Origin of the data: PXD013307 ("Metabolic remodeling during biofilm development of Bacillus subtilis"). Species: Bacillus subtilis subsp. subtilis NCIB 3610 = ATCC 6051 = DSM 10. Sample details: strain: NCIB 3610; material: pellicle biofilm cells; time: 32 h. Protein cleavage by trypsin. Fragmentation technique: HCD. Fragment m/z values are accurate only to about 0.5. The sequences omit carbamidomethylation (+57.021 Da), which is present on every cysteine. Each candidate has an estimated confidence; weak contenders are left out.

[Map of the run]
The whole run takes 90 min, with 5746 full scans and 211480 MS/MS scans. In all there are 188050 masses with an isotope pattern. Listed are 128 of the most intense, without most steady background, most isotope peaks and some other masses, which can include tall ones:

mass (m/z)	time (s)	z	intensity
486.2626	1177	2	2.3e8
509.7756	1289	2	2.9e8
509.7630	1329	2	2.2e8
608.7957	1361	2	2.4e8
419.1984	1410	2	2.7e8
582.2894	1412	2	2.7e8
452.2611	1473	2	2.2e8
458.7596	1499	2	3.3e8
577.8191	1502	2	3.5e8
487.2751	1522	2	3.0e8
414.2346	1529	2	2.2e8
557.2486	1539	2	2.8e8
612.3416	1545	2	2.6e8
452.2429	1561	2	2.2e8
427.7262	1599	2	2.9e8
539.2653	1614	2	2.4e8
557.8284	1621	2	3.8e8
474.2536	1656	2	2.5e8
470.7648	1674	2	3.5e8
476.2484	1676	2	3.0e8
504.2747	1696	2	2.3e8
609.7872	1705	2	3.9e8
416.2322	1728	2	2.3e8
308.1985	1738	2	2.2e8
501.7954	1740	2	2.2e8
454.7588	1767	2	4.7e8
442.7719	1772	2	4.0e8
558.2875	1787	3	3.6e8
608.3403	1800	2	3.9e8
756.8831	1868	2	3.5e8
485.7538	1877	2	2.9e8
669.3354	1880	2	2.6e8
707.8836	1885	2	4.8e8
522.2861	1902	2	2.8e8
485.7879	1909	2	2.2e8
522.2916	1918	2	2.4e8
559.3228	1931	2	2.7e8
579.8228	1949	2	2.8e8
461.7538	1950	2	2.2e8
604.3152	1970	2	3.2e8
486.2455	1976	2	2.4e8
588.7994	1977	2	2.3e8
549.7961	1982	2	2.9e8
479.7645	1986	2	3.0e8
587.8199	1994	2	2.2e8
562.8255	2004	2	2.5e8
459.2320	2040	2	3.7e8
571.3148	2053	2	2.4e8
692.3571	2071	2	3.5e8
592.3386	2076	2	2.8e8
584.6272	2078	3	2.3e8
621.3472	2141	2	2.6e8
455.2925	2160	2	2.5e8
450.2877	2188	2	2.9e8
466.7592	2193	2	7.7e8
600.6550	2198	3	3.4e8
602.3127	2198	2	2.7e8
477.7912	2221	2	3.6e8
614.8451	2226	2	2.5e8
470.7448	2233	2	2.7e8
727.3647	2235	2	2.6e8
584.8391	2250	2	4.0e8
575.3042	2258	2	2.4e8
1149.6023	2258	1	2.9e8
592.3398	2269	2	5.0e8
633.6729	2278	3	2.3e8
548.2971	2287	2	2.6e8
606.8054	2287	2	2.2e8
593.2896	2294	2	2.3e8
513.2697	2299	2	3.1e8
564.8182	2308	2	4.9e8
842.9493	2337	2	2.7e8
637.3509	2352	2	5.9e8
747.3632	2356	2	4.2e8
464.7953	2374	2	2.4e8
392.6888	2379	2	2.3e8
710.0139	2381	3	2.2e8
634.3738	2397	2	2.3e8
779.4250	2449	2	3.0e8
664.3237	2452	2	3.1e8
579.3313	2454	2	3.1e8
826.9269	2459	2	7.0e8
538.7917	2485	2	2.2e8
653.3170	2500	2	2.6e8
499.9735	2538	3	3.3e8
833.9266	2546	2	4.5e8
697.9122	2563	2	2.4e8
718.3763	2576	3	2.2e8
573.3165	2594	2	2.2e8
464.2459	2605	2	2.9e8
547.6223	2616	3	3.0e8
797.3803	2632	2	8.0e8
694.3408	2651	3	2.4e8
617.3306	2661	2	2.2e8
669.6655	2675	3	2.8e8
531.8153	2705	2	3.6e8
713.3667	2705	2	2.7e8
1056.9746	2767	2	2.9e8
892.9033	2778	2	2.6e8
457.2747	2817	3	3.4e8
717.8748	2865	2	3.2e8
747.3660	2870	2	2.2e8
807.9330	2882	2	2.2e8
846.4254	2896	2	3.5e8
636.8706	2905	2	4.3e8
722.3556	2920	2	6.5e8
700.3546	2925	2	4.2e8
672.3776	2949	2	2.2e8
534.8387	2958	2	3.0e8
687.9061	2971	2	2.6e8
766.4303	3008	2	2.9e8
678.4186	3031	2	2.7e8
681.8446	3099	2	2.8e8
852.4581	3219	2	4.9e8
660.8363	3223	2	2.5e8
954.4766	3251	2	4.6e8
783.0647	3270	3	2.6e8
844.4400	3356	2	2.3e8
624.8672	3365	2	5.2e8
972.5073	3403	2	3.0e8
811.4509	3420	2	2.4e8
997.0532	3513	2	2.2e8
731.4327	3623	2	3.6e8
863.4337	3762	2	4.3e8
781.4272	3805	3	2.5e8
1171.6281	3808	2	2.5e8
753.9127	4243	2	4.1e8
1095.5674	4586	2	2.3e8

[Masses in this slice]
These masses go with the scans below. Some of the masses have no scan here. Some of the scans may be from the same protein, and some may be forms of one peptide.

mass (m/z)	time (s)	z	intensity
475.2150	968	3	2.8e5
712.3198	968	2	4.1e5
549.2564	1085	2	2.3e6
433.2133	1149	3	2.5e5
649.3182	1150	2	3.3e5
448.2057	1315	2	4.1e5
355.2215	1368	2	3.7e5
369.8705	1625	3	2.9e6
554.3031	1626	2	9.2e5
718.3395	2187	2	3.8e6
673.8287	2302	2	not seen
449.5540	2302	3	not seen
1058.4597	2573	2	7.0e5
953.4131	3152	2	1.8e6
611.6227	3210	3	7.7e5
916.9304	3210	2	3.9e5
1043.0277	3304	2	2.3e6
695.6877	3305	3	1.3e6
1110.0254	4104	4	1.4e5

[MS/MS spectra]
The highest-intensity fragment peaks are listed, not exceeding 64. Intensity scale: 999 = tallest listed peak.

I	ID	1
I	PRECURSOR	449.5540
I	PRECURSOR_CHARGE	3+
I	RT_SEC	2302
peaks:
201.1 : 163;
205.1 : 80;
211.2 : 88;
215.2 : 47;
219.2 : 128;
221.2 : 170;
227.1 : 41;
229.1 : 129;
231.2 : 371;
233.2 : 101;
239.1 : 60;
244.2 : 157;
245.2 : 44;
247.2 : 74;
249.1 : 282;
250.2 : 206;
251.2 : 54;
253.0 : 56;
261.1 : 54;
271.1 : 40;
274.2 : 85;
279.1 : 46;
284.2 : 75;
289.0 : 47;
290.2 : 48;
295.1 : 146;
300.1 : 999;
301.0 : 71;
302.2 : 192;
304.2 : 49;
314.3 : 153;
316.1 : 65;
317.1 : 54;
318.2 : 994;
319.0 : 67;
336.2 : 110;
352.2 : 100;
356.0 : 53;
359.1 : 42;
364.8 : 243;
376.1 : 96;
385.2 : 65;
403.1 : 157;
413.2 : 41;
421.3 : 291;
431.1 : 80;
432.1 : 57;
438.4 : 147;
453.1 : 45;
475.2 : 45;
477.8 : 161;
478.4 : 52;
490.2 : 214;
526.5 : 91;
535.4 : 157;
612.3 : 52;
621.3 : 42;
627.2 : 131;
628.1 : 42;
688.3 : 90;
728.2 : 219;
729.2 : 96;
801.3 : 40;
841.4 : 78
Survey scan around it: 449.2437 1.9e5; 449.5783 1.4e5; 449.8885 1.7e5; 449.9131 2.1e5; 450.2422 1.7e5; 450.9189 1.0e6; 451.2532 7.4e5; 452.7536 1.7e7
Annotated peaks: 304.2 y2, 314.3 y4 2+, 364.8 y5 2+, 421.3 y6 2+, 477.8 y7 2+, 490.2 y3, 535.4 y8 2+, 627.2 y4, 628.1 y4 M+1, 728.2 y5, 729.2 y5 M+1, 841.4 y6
Assignment: NYDLITHWER
Certainty: 0.99
Other contenders: none in contention
Source protein: Probable superoxide dismutase [Fe] (sodF, O35023)

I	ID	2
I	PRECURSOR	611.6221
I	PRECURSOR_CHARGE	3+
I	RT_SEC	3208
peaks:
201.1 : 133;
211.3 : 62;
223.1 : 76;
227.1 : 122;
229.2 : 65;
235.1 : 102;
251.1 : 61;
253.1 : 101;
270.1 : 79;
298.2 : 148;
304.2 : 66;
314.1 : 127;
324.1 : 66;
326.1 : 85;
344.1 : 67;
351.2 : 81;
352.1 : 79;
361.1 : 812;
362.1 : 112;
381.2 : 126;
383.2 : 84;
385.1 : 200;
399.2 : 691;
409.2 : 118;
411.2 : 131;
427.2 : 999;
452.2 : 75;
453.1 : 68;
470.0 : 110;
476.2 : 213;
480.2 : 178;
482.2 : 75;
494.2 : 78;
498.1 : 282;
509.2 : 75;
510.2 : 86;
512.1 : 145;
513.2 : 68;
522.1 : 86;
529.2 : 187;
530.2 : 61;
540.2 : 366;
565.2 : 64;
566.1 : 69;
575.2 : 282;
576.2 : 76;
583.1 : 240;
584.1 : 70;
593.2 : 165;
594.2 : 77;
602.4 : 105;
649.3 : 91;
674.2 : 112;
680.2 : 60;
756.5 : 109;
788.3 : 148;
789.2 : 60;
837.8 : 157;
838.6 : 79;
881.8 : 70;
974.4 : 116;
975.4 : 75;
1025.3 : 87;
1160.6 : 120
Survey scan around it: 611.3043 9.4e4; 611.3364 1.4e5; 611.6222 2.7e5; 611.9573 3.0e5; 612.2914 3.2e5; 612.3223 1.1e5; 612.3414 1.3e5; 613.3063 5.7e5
Annotated peaks: 304.2 b3-H2O, 344.1 y2-NH3, 361.1 y2, 362.1 y2 M+1, 427.2 y9-H2O 3+, 476.2 y3, 575.2 y4, 576.2 y4 M+1, 649.3 y9 2+, 674.2 y5, 756.5 y11 2+, 788.3 y6, 789.2 y6 M+1, 837.8 y12 2+, 974.4 y7, 975.4 y7 M+1, 1160.6 y8
Assignment: ASYVDHWWNVVDWR
Certainty: 0.99
Other contenders: none in contention
Source protein: Probable superoxide dismutase [Fe] (sodF, O35023)

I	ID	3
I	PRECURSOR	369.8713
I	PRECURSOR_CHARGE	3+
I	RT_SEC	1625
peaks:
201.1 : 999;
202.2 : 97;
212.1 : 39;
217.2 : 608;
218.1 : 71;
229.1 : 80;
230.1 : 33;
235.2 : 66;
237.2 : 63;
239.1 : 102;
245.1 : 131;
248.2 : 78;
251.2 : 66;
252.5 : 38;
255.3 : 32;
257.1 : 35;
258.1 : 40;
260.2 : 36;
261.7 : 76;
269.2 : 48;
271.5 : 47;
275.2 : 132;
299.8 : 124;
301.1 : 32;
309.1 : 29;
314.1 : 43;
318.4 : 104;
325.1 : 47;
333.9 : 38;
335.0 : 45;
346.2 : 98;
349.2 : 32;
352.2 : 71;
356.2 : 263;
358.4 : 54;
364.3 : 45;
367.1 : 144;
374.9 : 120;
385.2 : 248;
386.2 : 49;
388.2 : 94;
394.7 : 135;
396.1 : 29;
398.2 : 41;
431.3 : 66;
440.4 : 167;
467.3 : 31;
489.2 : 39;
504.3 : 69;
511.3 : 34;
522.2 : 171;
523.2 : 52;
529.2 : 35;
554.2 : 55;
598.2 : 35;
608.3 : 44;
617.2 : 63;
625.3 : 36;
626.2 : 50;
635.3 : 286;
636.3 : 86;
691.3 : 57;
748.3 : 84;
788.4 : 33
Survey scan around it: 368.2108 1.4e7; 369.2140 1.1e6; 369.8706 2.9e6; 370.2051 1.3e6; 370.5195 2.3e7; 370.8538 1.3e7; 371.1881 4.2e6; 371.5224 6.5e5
Annotated peaks: 201.1 a2, 229.1 b2, 248.2 y2, 261.7 y4 2+, 318.4 y5 2+, 367.1 y3-H2O, 374.9 y6 2+, 385.2 y3, 386.2 y3 M+1, 440.4 y7 2+, 522.2 y4, 523.2 y4 M+1, 635.3 y5, 636.3 y5 M+1, 748.3 y6
Assignment: DIMILHHTK
Certainty: 0.99
Other contenders: none in contention
Source protein: Probable superoxide dismutase [Fe] (sodF, O35023)

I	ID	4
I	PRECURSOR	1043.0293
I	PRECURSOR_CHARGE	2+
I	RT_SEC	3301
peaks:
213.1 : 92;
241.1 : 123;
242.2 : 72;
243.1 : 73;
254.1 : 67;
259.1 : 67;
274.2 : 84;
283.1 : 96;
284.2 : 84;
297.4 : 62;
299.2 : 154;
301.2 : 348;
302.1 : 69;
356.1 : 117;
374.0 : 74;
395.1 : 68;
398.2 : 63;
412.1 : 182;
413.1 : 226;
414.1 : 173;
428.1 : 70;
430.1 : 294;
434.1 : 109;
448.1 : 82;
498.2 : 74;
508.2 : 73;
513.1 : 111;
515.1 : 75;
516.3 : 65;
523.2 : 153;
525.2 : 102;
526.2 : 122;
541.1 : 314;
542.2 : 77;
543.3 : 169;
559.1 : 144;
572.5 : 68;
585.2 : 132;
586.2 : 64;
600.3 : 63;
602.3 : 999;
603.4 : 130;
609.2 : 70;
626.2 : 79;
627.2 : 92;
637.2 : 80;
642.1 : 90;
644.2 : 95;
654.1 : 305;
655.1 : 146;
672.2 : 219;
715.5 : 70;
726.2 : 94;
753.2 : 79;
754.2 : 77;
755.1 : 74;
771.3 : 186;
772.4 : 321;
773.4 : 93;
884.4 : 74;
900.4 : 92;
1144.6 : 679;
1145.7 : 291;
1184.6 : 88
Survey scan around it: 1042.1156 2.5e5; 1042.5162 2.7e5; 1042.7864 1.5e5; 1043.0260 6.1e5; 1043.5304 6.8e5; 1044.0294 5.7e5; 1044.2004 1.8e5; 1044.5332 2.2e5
Annotated peaks: 241.1 b2-H2O, 259.1 b2, 274.2 y2, 356.1 b3-H2O, 374.0 b3, 413.1 b4-H2O, 434.1 y3, 541.1 b5-H2O, 559.1 b5, 585.2 y5-NH3, 586.2 y5-NH3 M+1, 602.3 y5, 603.4 y5 M+1, 644.2 a6, 654.1 b6-H2O, 672.2 b6, 715.5 y6, 753.2 b7-H2O, 771.3 b7, 772.4 y7, 773.4 y7 M+1, 884.4 b8, 900.4 y8, 1144.6 y10, 1145.7 y10 M+1, 1184.6 y11-NH3
Assignment: EEDGQLVLGPFQGLPACVR
Certainty: 0.99
Other contenders: none in contention
Source protein: Protein YtsP (ytsP, O34553)

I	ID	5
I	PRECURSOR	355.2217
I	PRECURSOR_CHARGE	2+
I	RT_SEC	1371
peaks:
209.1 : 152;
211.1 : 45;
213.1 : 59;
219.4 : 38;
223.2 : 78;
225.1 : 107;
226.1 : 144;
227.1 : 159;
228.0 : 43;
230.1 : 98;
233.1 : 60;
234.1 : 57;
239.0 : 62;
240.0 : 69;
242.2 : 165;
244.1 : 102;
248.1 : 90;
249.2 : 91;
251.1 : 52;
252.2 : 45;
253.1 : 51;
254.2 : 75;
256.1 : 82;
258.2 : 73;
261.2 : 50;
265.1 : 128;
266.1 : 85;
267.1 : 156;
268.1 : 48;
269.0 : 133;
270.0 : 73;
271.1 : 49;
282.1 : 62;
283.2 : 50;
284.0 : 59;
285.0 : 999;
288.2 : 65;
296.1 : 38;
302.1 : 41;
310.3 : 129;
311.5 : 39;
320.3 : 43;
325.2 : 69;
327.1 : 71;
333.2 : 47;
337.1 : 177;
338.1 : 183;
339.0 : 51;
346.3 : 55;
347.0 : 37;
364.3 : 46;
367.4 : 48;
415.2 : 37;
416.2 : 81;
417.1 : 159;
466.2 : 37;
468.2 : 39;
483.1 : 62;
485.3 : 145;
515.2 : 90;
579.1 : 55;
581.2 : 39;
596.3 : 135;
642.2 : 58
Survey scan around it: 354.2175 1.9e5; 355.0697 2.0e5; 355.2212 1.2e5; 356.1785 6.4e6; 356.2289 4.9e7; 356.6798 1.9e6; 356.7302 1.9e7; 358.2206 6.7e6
Annotated peaks: none
Assignment: unassigned

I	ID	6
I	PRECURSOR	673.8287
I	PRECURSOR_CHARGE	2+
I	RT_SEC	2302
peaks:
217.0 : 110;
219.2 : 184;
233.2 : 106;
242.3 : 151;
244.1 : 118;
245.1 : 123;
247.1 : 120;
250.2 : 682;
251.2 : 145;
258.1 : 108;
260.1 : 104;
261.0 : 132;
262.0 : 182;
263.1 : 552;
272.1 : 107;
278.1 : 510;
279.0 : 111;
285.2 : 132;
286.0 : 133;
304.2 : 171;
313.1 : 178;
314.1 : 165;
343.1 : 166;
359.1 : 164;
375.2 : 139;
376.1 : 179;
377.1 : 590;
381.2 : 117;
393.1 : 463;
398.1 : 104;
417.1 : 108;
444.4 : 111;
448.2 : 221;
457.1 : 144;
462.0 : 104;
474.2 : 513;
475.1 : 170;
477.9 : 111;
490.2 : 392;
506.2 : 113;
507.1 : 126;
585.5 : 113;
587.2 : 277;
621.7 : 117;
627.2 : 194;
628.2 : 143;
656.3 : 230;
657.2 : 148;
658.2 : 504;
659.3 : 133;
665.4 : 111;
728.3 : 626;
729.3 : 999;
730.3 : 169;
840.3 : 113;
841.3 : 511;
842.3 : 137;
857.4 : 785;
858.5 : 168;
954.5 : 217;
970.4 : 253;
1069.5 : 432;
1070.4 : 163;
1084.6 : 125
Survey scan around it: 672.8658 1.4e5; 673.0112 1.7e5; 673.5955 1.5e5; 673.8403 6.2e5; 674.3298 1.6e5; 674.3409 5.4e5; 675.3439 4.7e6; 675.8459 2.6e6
Same neutral mass as scan 1, at another charge and at about the same time. Shared peaks include scan 1's y2, y3, y4, y5, y6 and y7 2+.
Annotated peaks: 250.2 a2, 260.1 b2-H2O, 261.0 b2-NH3, 278.1 b2, 304.2 y2, 376.1 b3-NH3, 393.1 b3, 477.9 y7 2+, 490.2 y3, 506.2 b4, 627.2 y4, 728.3 y5, 840.3 b7-NH3, 841.3 y6, 842.3 y6 M+1, 857.4 b7, 858.5 b7 M+1, 954.5 y7, 1069.5 y8, 1070.4 y8 M+1
Assignment: NYDLITHWER
Certainty: 0.99
Other contenders: none in contention
Source protein: Probable superoxide dismutase [Fe] (sodF, O35023)

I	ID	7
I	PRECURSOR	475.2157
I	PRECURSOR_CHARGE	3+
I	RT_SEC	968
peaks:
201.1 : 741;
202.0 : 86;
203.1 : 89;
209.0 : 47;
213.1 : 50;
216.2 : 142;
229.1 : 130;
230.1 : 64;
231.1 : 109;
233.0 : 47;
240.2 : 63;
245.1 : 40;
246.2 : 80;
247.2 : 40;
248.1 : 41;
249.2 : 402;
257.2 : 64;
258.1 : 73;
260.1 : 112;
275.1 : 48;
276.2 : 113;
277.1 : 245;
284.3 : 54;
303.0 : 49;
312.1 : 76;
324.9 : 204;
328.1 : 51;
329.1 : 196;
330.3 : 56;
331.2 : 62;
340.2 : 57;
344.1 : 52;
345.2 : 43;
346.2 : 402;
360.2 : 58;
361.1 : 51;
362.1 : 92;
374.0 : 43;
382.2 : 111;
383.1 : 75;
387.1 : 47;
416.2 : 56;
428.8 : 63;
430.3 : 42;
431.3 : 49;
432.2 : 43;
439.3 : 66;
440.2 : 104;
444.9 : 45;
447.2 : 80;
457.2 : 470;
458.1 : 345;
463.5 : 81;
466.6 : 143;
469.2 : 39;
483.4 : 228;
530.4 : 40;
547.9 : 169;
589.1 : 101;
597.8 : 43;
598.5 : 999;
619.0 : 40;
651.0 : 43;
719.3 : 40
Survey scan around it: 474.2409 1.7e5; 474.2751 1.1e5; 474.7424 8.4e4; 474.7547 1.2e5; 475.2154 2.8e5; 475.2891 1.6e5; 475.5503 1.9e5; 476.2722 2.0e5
Annotated peaks: 201.1 a2, 229.1 b2, 324.9 y5 2+, 382.2 y6 2+, 483.4 y8 2+, 547.9 y9 2+, 598.5 y10 2+
Assignment: DITESDDTSERR
Certainty: 0.99
Other contenders: none in contention
Source protein: Probable superoxide dismutase [Fe] (sodF, O35023)

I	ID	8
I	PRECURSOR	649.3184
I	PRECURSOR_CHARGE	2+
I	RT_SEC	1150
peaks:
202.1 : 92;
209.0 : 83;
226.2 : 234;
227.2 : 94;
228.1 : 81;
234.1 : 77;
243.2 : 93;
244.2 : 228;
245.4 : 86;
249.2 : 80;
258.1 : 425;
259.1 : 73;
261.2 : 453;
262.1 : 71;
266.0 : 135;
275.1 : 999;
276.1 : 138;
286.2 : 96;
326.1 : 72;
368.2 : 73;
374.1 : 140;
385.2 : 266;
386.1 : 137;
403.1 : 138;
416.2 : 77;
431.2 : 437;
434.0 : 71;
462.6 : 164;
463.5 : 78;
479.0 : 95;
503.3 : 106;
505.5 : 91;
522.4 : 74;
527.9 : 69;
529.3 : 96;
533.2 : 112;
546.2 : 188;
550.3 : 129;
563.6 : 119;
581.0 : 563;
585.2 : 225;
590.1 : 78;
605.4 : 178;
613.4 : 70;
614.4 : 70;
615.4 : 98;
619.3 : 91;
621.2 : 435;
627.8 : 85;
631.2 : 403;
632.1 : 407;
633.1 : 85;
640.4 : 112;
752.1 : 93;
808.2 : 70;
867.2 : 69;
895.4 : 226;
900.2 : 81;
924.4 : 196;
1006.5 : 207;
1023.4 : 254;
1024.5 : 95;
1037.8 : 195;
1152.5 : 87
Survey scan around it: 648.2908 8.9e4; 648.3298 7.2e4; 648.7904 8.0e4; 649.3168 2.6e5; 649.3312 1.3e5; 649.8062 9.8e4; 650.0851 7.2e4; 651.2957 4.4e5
Annotated peaks: 261.2 y2, 275.1 b2, 374.1 y3, 403.1 b3, 431.2 y4, 462.6 b8 2+, 529.3 y5-NH3, 546.2 y5, 581.0 y10 2+, 640.4 precursor-H2O 2+, 867.2 b7, 895.4 y8, 924.4 b8, 1006.5 y9-NH3, 1023.4 y9, 1024.5 y9 M+1
Assignment: HHQSYVDGLNK
Certainty: 0.99
Other contenders: none in contention
Source protein: Probable superoxide dismutase [Fe] (sodF, O35023)

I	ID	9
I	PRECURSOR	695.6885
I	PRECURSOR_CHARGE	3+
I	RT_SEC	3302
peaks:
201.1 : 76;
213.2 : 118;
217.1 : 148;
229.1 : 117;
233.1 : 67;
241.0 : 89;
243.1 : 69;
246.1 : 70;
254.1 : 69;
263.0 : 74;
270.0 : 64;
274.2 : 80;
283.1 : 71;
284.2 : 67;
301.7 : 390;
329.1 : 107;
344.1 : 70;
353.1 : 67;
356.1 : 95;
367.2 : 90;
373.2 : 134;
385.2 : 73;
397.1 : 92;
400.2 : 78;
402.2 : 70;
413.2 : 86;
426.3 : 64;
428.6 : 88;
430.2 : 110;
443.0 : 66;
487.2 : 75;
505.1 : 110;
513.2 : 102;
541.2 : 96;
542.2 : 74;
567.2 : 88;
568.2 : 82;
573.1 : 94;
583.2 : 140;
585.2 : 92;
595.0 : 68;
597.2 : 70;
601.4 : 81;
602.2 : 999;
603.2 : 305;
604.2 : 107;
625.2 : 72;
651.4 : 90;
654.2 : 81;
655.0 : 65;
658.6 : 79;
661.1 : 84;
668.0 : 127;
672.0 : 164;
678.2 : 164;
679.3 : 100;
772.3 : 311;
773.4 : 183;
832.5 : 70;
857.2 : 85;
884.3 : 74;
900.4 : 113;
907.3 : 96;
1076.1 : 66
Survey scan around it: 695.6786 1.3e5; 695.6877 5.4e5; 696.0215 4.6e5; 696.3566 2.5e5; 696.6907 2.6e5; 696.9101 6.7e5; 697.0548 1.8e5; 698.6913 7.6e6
The same neutral mass as scan 4, at another charge and at about the same time. The peaks in common include scan 4's b6, b8, y2, y5, y7 and y8.
Annotated peaks: 241.0 b2-H2O, 274.2 y2, 301.7 y5 2+, 487.2 y4-H2O, 505.1 y4, 541.2 b5-H2O, 573.1 y10 2+, 585.2 y5-NH3, 601.4 y11 2+, 602.2 y5, 603.2 y5 M+1, 654.2 b6-H2O, 672.0 b6, 772.3 y7, 773.4 y7 M+1, 884.3 b8, 900.4 y8
Assignment: EEDGQLVLGPFQGLPACVR
Certainty: 0.90
Other contenders: none in contention
Source protein: Protein YtsP (ytsP, O34553)

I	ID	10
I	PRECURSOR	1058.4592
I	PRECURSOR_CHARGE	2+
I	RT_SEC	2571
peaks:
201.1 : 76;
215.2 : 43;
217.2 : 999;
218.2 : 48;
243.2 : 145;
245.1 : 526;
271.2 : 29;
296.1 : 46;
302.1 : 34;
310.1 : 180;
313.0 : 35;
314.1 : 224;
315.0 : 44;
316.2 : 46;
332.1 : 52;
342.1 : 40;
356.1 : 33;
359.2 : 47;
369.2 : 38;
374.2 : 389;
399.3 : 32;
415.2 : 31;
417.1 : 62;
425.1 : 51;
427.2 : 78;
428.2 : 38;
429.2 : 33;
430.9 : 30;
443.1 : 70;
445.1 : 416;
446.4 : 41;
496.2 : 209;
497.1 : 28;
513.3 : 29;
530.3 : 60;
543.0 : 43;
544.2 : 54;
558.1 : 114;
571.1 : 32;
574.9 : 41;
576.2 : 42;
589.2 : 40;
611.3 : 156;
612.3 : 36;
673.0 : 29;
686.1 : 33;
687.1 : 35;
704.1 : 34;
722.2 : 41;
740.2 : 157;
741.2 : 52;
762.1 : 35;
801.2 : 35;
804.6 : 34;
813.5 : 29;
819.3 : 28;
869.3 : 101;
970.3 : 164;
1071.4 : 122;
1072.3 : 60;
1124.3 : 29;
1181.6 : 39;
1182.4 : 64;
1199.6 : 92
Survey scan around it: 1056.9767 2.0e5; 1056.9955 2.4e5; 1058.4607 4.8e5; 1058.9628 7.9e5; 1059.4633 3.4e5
Annotated peaks: 217.2 a2, 245.1 b2, 310.1 y2, 356.1 b3-H2O, 374.2 b3, 417.1 a4, 427.2 b4-H2O, 445.1 b4, 496.2 y3, 497.1 y3 M+1, 530.3 a5, 558.1 b5, 611.3 y4, 612.3 y4 M+1, 740.2 y5, 741.2 y5 M+1, 869.3 y6, 970.3 y7, 1071.4 y8, 1072.3 y8 M+1, 1182.4 y9-NH3, 1199.6 y9
Assignment: MIEALEDDQTTEEDWYK
Certainty: 0.99
Other contenders: none in contention
Source protein: Probable superoxide dismutase [Fe] (sodF, O35023)

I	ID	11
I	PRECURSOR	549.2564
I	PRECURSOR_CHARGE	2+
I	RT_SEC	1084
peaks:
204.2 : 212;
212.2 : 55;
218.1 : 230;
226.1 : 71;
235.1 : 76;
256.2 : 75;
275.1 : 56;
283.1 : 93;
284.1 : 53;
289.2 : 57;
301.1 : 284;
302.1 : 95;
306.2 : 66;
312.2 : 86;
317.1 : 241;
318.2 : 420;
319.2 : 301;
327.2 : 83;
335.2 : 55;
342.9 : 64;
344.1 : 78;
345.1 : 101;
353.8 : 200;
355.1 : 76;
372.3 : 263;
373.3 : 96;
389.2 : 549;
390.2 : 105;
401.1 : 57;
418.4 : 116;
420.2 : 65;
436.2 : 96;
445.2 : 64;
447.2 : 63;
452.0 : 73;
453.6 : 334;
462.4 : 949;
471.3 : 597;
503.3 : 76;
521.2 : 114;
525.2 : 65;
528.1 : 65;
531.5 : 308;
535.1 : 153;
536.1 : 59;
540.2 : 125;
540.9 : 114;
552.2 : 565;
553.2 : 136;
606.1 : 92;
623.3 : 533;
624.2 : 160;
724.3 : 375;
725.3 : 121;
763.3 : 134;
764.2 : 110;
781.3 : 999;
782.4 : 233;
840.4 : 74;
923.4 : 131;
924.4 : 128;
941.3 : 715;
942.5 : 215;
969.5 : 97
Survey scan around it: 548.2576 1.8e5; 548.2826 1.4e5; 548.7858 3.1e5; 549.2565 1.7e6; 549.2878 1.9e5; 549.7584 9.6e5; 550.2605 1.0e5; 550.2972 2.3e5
Annotated peaks: 204.2 y2, 289.2 a3, 301.1 y3-NH3, 312.2 y6 2+, 317.1 b3, 318.2 y3, 353.8 y7-H2O 2+, 389.2 y4, 390.2 y4 M+1, 447.2 a5, 471.3 y9 2+, 528.1 b6-H2O, 540.2 precursor-H2O 2+, 552.2 y5, 553.2 y5 M+1, 623.3 y6, 624.2 y6 M+1, 724.3 y7, 725.3 y7 M+1, 763.3 y8-H2O, 781.3 y8, 782.4 y8 M+1, 941.3 y9, 942.5 y9 M+1
Assignment: GVCGTAYANGK
Certainty: 0.99
Other contenders: none in contention
Source protein: Protein YtsP (ytsP, O34553)

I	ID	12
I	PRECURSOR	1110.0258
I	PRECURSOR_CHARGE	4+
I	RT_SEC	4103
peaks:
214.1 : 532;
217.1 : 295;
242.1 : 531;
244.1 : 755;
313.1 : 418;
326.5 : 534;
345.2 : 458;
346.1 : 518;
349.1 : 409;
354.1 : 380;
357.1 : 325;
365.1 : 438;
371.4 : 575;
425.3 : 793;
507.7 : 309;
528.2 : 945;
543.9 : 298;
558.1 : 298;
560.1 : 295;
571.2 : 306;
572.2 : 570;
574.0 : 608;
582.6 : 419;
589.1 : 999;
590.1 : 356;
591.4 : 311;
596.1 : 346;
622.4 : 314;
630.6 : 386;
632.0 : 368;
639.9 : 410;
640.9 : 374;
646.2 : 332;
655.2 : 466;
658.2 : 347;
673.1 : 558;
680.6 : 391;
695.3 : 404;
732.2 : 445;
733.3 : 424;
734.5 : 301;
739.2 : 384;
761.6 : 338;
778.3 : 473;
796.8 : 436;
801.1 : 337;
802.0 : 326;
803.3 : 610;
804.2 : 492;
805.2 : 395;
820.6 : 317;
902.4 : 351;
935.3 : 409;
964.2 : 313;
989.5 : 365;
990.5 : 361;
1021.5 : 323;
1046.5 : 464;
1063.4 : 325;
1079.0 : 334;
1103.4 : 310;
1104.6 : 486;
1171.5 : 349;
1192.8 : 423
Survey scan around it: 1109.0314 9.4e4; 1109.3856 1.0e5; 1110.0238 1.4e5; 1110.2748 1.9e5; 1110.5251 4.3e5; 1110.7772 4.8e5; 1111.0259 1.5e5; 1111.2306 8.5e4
Annotated peaks: 214.1 a2, 242.1 b2, 365.1 y3, 528.2 y4, 589.1 b5, 590.1 b5 M+1, 732.2 y6, 803.3 y7, 989.5 y8, 1063.4 b9 or b19 2+, 1103.4 y9, 1192.8 y21 2+
Assignment: QLEAM(ox)TEDETDQIANYANASALLYHSLPEVNWAGFYFAK
Certainty: 0.90
Other contenders: none in contention
Source protein: Protein YtsP (ytsP, O34553)

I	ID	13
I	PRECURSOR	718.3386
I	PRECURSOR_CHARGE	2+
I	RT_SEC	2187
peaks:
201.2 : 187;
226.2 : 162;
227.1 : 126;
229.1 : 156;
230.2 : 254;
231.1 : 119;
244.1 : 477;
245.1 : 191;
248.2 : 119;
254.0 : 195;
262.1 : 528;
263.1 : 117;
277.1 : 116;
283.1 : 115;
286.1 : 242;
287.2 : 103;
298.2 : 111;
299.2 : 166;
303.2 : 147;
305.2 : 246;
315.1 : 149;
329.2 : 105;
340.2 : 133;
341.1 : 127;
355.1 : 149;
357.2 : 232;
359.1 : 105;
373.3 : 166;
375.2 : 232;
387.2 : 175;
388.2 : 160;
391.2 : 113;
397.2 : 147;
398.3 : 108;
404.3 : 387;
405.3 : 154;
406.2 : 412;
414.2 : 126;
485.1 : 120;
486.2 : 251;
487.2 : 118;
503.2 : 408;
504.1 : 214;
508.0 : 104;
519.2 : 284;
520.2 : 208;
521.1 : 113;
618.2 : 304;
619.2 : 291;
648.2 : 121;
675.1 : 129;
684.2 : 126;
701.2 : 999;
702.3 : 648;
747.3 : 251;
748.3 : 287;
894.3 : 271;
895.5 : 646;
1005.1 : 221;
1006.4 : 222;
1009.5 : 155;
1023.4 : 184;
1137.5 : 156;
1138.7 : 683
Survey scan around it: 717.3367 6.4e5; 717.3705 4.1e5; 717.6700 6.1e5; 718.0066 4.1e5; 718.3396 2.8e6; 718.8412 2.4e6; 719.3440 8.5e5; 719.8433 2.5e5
Annotated peaks: 244.1 y2-H2O, 262.1 y2, 299.2 b3, 375.2 y3, 397.2 b4-NH3, 414.2 b4, 485.1 y4-H2O, 486.2 y4-NH3, 503.2 y4, 618.2 y5, 747.3 y6, 894.3 y7, 1137.5 y9
Assignment: GQLDQFEDQIDK
Certainty: 0.99
Other contenders: none in contention
Source protein: Probable superoxide dismutase [Fe] (sodF, O35023)

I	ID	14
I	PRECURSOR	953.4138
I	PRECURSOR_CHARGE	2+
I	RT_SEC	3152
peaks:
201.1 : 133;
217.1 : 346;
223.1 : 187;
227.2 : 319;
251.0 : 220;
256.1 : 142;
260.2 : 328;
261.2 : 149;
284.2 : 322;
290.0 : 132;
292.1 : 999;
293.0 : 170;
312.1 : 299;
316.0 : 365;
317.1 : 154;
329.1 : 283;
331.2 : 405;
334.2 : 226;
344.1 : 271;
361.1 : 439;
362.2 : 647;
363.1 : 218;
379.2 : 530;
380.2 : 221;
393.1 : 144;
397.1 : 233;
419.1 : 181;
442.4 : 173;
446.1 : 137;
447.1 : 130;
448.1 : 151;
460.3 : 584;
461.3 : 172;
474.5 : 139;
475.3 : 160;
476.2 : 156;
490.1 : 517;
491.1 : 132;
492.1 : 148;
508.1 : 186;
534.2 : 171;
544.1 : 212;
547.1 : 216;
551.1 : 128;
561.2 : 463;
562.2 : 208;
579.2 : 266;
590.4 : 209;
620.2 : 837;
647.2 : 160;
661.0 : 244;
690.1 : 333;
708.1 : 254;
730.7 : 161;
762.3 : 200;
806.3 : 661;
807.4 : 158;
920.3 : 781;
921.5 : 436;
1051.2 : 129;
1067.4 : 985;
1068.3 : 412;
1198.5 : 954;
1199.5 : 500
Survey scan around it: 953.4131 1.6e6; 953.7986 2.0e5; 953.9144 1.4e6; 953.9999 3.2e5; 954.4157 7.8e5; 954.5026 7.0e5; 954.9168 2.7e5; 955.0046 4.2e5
Annotated peaks: 217.1 b2, 260.2 y2, 331.2 y3, 362.2 b3-H2O, 363.1 b3-H2O M+1, 460.3 y4, 461.3 y4 M+1, 490.1 b4-H2O, 508.1 b4, 534.2 y8 2+, 561.2 b5-H2O, 579.2 b5, 620.2 y5, 690.1 b6-H2O, 806.3 y6, 807.4 y6 M+1, 920.3 y7, 921.5 y7 M+1, 1067.4 y8, 1068.3 y8 M+1, 1198.5 y9, 1199.5 y9 M+1
Assignment: ESYQAEMFNWCEALK
Certainty: 0.99
Other contenders: none in contention
Source protein: Probable superoxide dismutase [Fe] (sodF, O35023)

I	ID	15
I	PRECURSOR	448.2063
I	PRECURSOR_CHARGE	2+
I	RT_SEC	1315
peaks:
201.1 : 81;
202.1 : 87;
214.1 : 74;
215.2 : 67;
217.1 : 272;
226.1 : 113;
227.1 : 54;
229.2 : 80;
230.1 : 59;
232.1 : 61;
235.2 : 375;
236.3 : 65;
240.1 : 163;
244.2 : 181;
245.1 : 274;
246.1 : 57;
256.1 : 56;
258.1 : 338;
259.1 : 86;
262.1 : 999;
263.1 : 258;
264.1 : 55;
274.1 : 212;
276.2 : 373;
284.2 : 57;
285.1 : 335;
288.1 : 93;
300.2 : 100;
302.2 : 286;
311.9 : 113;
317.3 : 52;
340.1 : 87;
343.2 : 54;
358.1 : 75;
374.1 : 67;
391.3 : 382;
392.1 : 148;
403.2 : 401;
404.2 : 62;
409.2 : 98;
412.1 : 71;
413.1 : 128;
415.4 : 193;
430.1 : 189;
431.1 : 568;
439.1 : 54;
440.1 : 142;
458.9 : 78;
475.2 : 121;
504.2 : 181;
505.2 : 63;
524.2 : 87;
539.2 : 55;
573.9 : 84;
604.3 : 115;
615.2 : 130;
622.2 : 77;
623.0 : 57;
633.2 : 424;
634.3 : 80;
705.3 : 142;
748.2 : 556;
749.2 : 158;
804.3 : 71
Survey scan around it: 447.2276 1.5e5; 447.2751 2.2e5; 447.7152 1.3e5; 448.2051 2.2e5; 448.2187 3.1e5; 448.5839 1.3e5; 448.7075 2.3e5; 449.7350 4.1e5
Annotated peaks: 235.2 a2, 245.1 b2-H2O, 276.2 y2, 317.3 y5 2+, 391.3 y3, 504.2 y4, 633.2 y5, 634.3 y5 M+1, 748.2 y6
Assignment: FDEIDEK
Certainty: 0.99
Other contenders: none in contention
Source protein: Protein YtsP (ytsP, O34553)

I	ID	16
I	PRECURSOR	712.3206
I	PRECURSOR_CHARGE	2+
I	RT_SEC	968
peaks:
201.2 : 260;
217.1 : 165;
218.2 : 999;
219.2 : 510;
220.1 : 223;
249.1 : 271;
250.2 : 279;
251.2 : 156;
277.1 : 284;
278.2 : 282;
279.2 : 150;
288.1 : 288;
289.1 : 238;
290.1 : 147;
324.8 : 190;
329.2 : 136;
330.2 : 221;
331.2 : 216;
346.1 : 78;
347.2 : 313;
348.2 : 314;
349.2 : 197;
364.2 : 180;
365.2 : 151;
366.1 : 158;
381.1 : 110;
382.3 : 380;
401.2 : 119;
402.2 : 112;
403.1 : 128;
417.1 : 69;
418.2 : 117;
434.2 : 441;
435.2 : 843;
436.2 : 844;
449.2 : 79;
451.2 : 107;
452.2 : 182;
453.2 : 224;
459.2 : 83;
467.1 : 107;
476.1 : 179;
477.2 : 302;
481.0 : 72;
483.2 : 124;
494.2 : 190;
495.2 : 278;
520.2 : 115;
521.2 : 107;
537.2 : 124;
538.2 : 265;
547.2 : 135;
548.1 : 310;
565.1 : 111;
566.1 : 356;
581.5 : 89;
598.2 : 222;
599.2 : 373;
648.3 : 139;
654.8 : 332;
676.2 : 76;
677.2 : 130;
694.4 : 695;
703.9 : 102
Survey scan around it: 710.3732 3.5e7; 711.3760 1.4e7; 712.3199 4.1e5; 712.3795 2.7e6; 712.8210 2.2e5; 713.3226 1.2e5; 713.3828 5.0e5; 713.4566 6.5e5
Annotated peaks: 201.2 a2, 330.2 b3, 382.3 y6 2+, 459.2 b4, 547.2 y4, 548.1 y9 2+, 648.3 y5, 654.8 y11 2+
Assignment: DITESDDTSERR
Certainty: 0.90
Other contenders: none in contention
Source protein: Probable superoxide dismutase [Fe] (sodF, O35023)

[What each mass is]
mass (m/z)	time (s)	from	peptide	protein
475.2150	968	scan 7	DITESDDTSERR	sodF
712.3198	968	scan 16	DITESDDTSERR	sodF
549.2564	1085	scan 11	GVCGTAYANGK	ytsP
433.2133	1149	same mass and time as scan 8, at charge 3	HHQSYVDGLNK	sodF
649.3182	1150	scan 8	HHQSYVDGLNK	sodF
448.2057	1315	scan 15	FDEIDEK	ytsP
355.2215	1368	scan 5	unknown	-
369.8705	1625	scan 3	DIMILHHTK	sodF
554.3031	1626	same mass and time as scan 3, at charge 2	DIMILHHTK	sodF
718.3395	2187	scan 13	GQLDQFEDQIDK	sodF
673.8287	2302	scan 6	NYDLITHWER	sodF
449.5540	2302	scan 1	NYDLITHWER	sodF
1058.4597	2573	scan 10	MIEALEDDQTTEEDWYK	sodF
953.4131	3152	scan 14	ESYQAEMFNWCEALK	sodF
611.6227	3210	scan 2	ASYVDHWWNVVDWR	sodF
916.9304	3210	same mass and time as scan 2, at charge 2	ASYVDHWWNVVDWR	sodF
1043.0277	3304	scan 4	EEDGQLVLGPFQGLPACVR	ytsP
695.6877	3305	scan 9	EEDGQLVLGPFQGLPACVR	ytsP
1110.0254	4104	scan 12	QLEAM(ox)TEDETDQIANYANASALLYHSLPEVNWAGFYFAK	ytsP

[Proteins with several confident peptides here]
- Scans 1, 2, 3, 6, 7, 8, 10, 13, 14 and 16: 8 peptides of Probable superoxide dismutase [Fe] (sodF, O35023). These scans cover residues 4-18, 25-53, 61-72, 99-118, 131-140 and 251-264 of its 281 residues.
- Scans 4, 9, 11, 12 and 15: 4 peptides of Protein YtsP (ytsP, O34553). These scans cover residues 21-78, 84-94 and 142-148 of its 163 residues.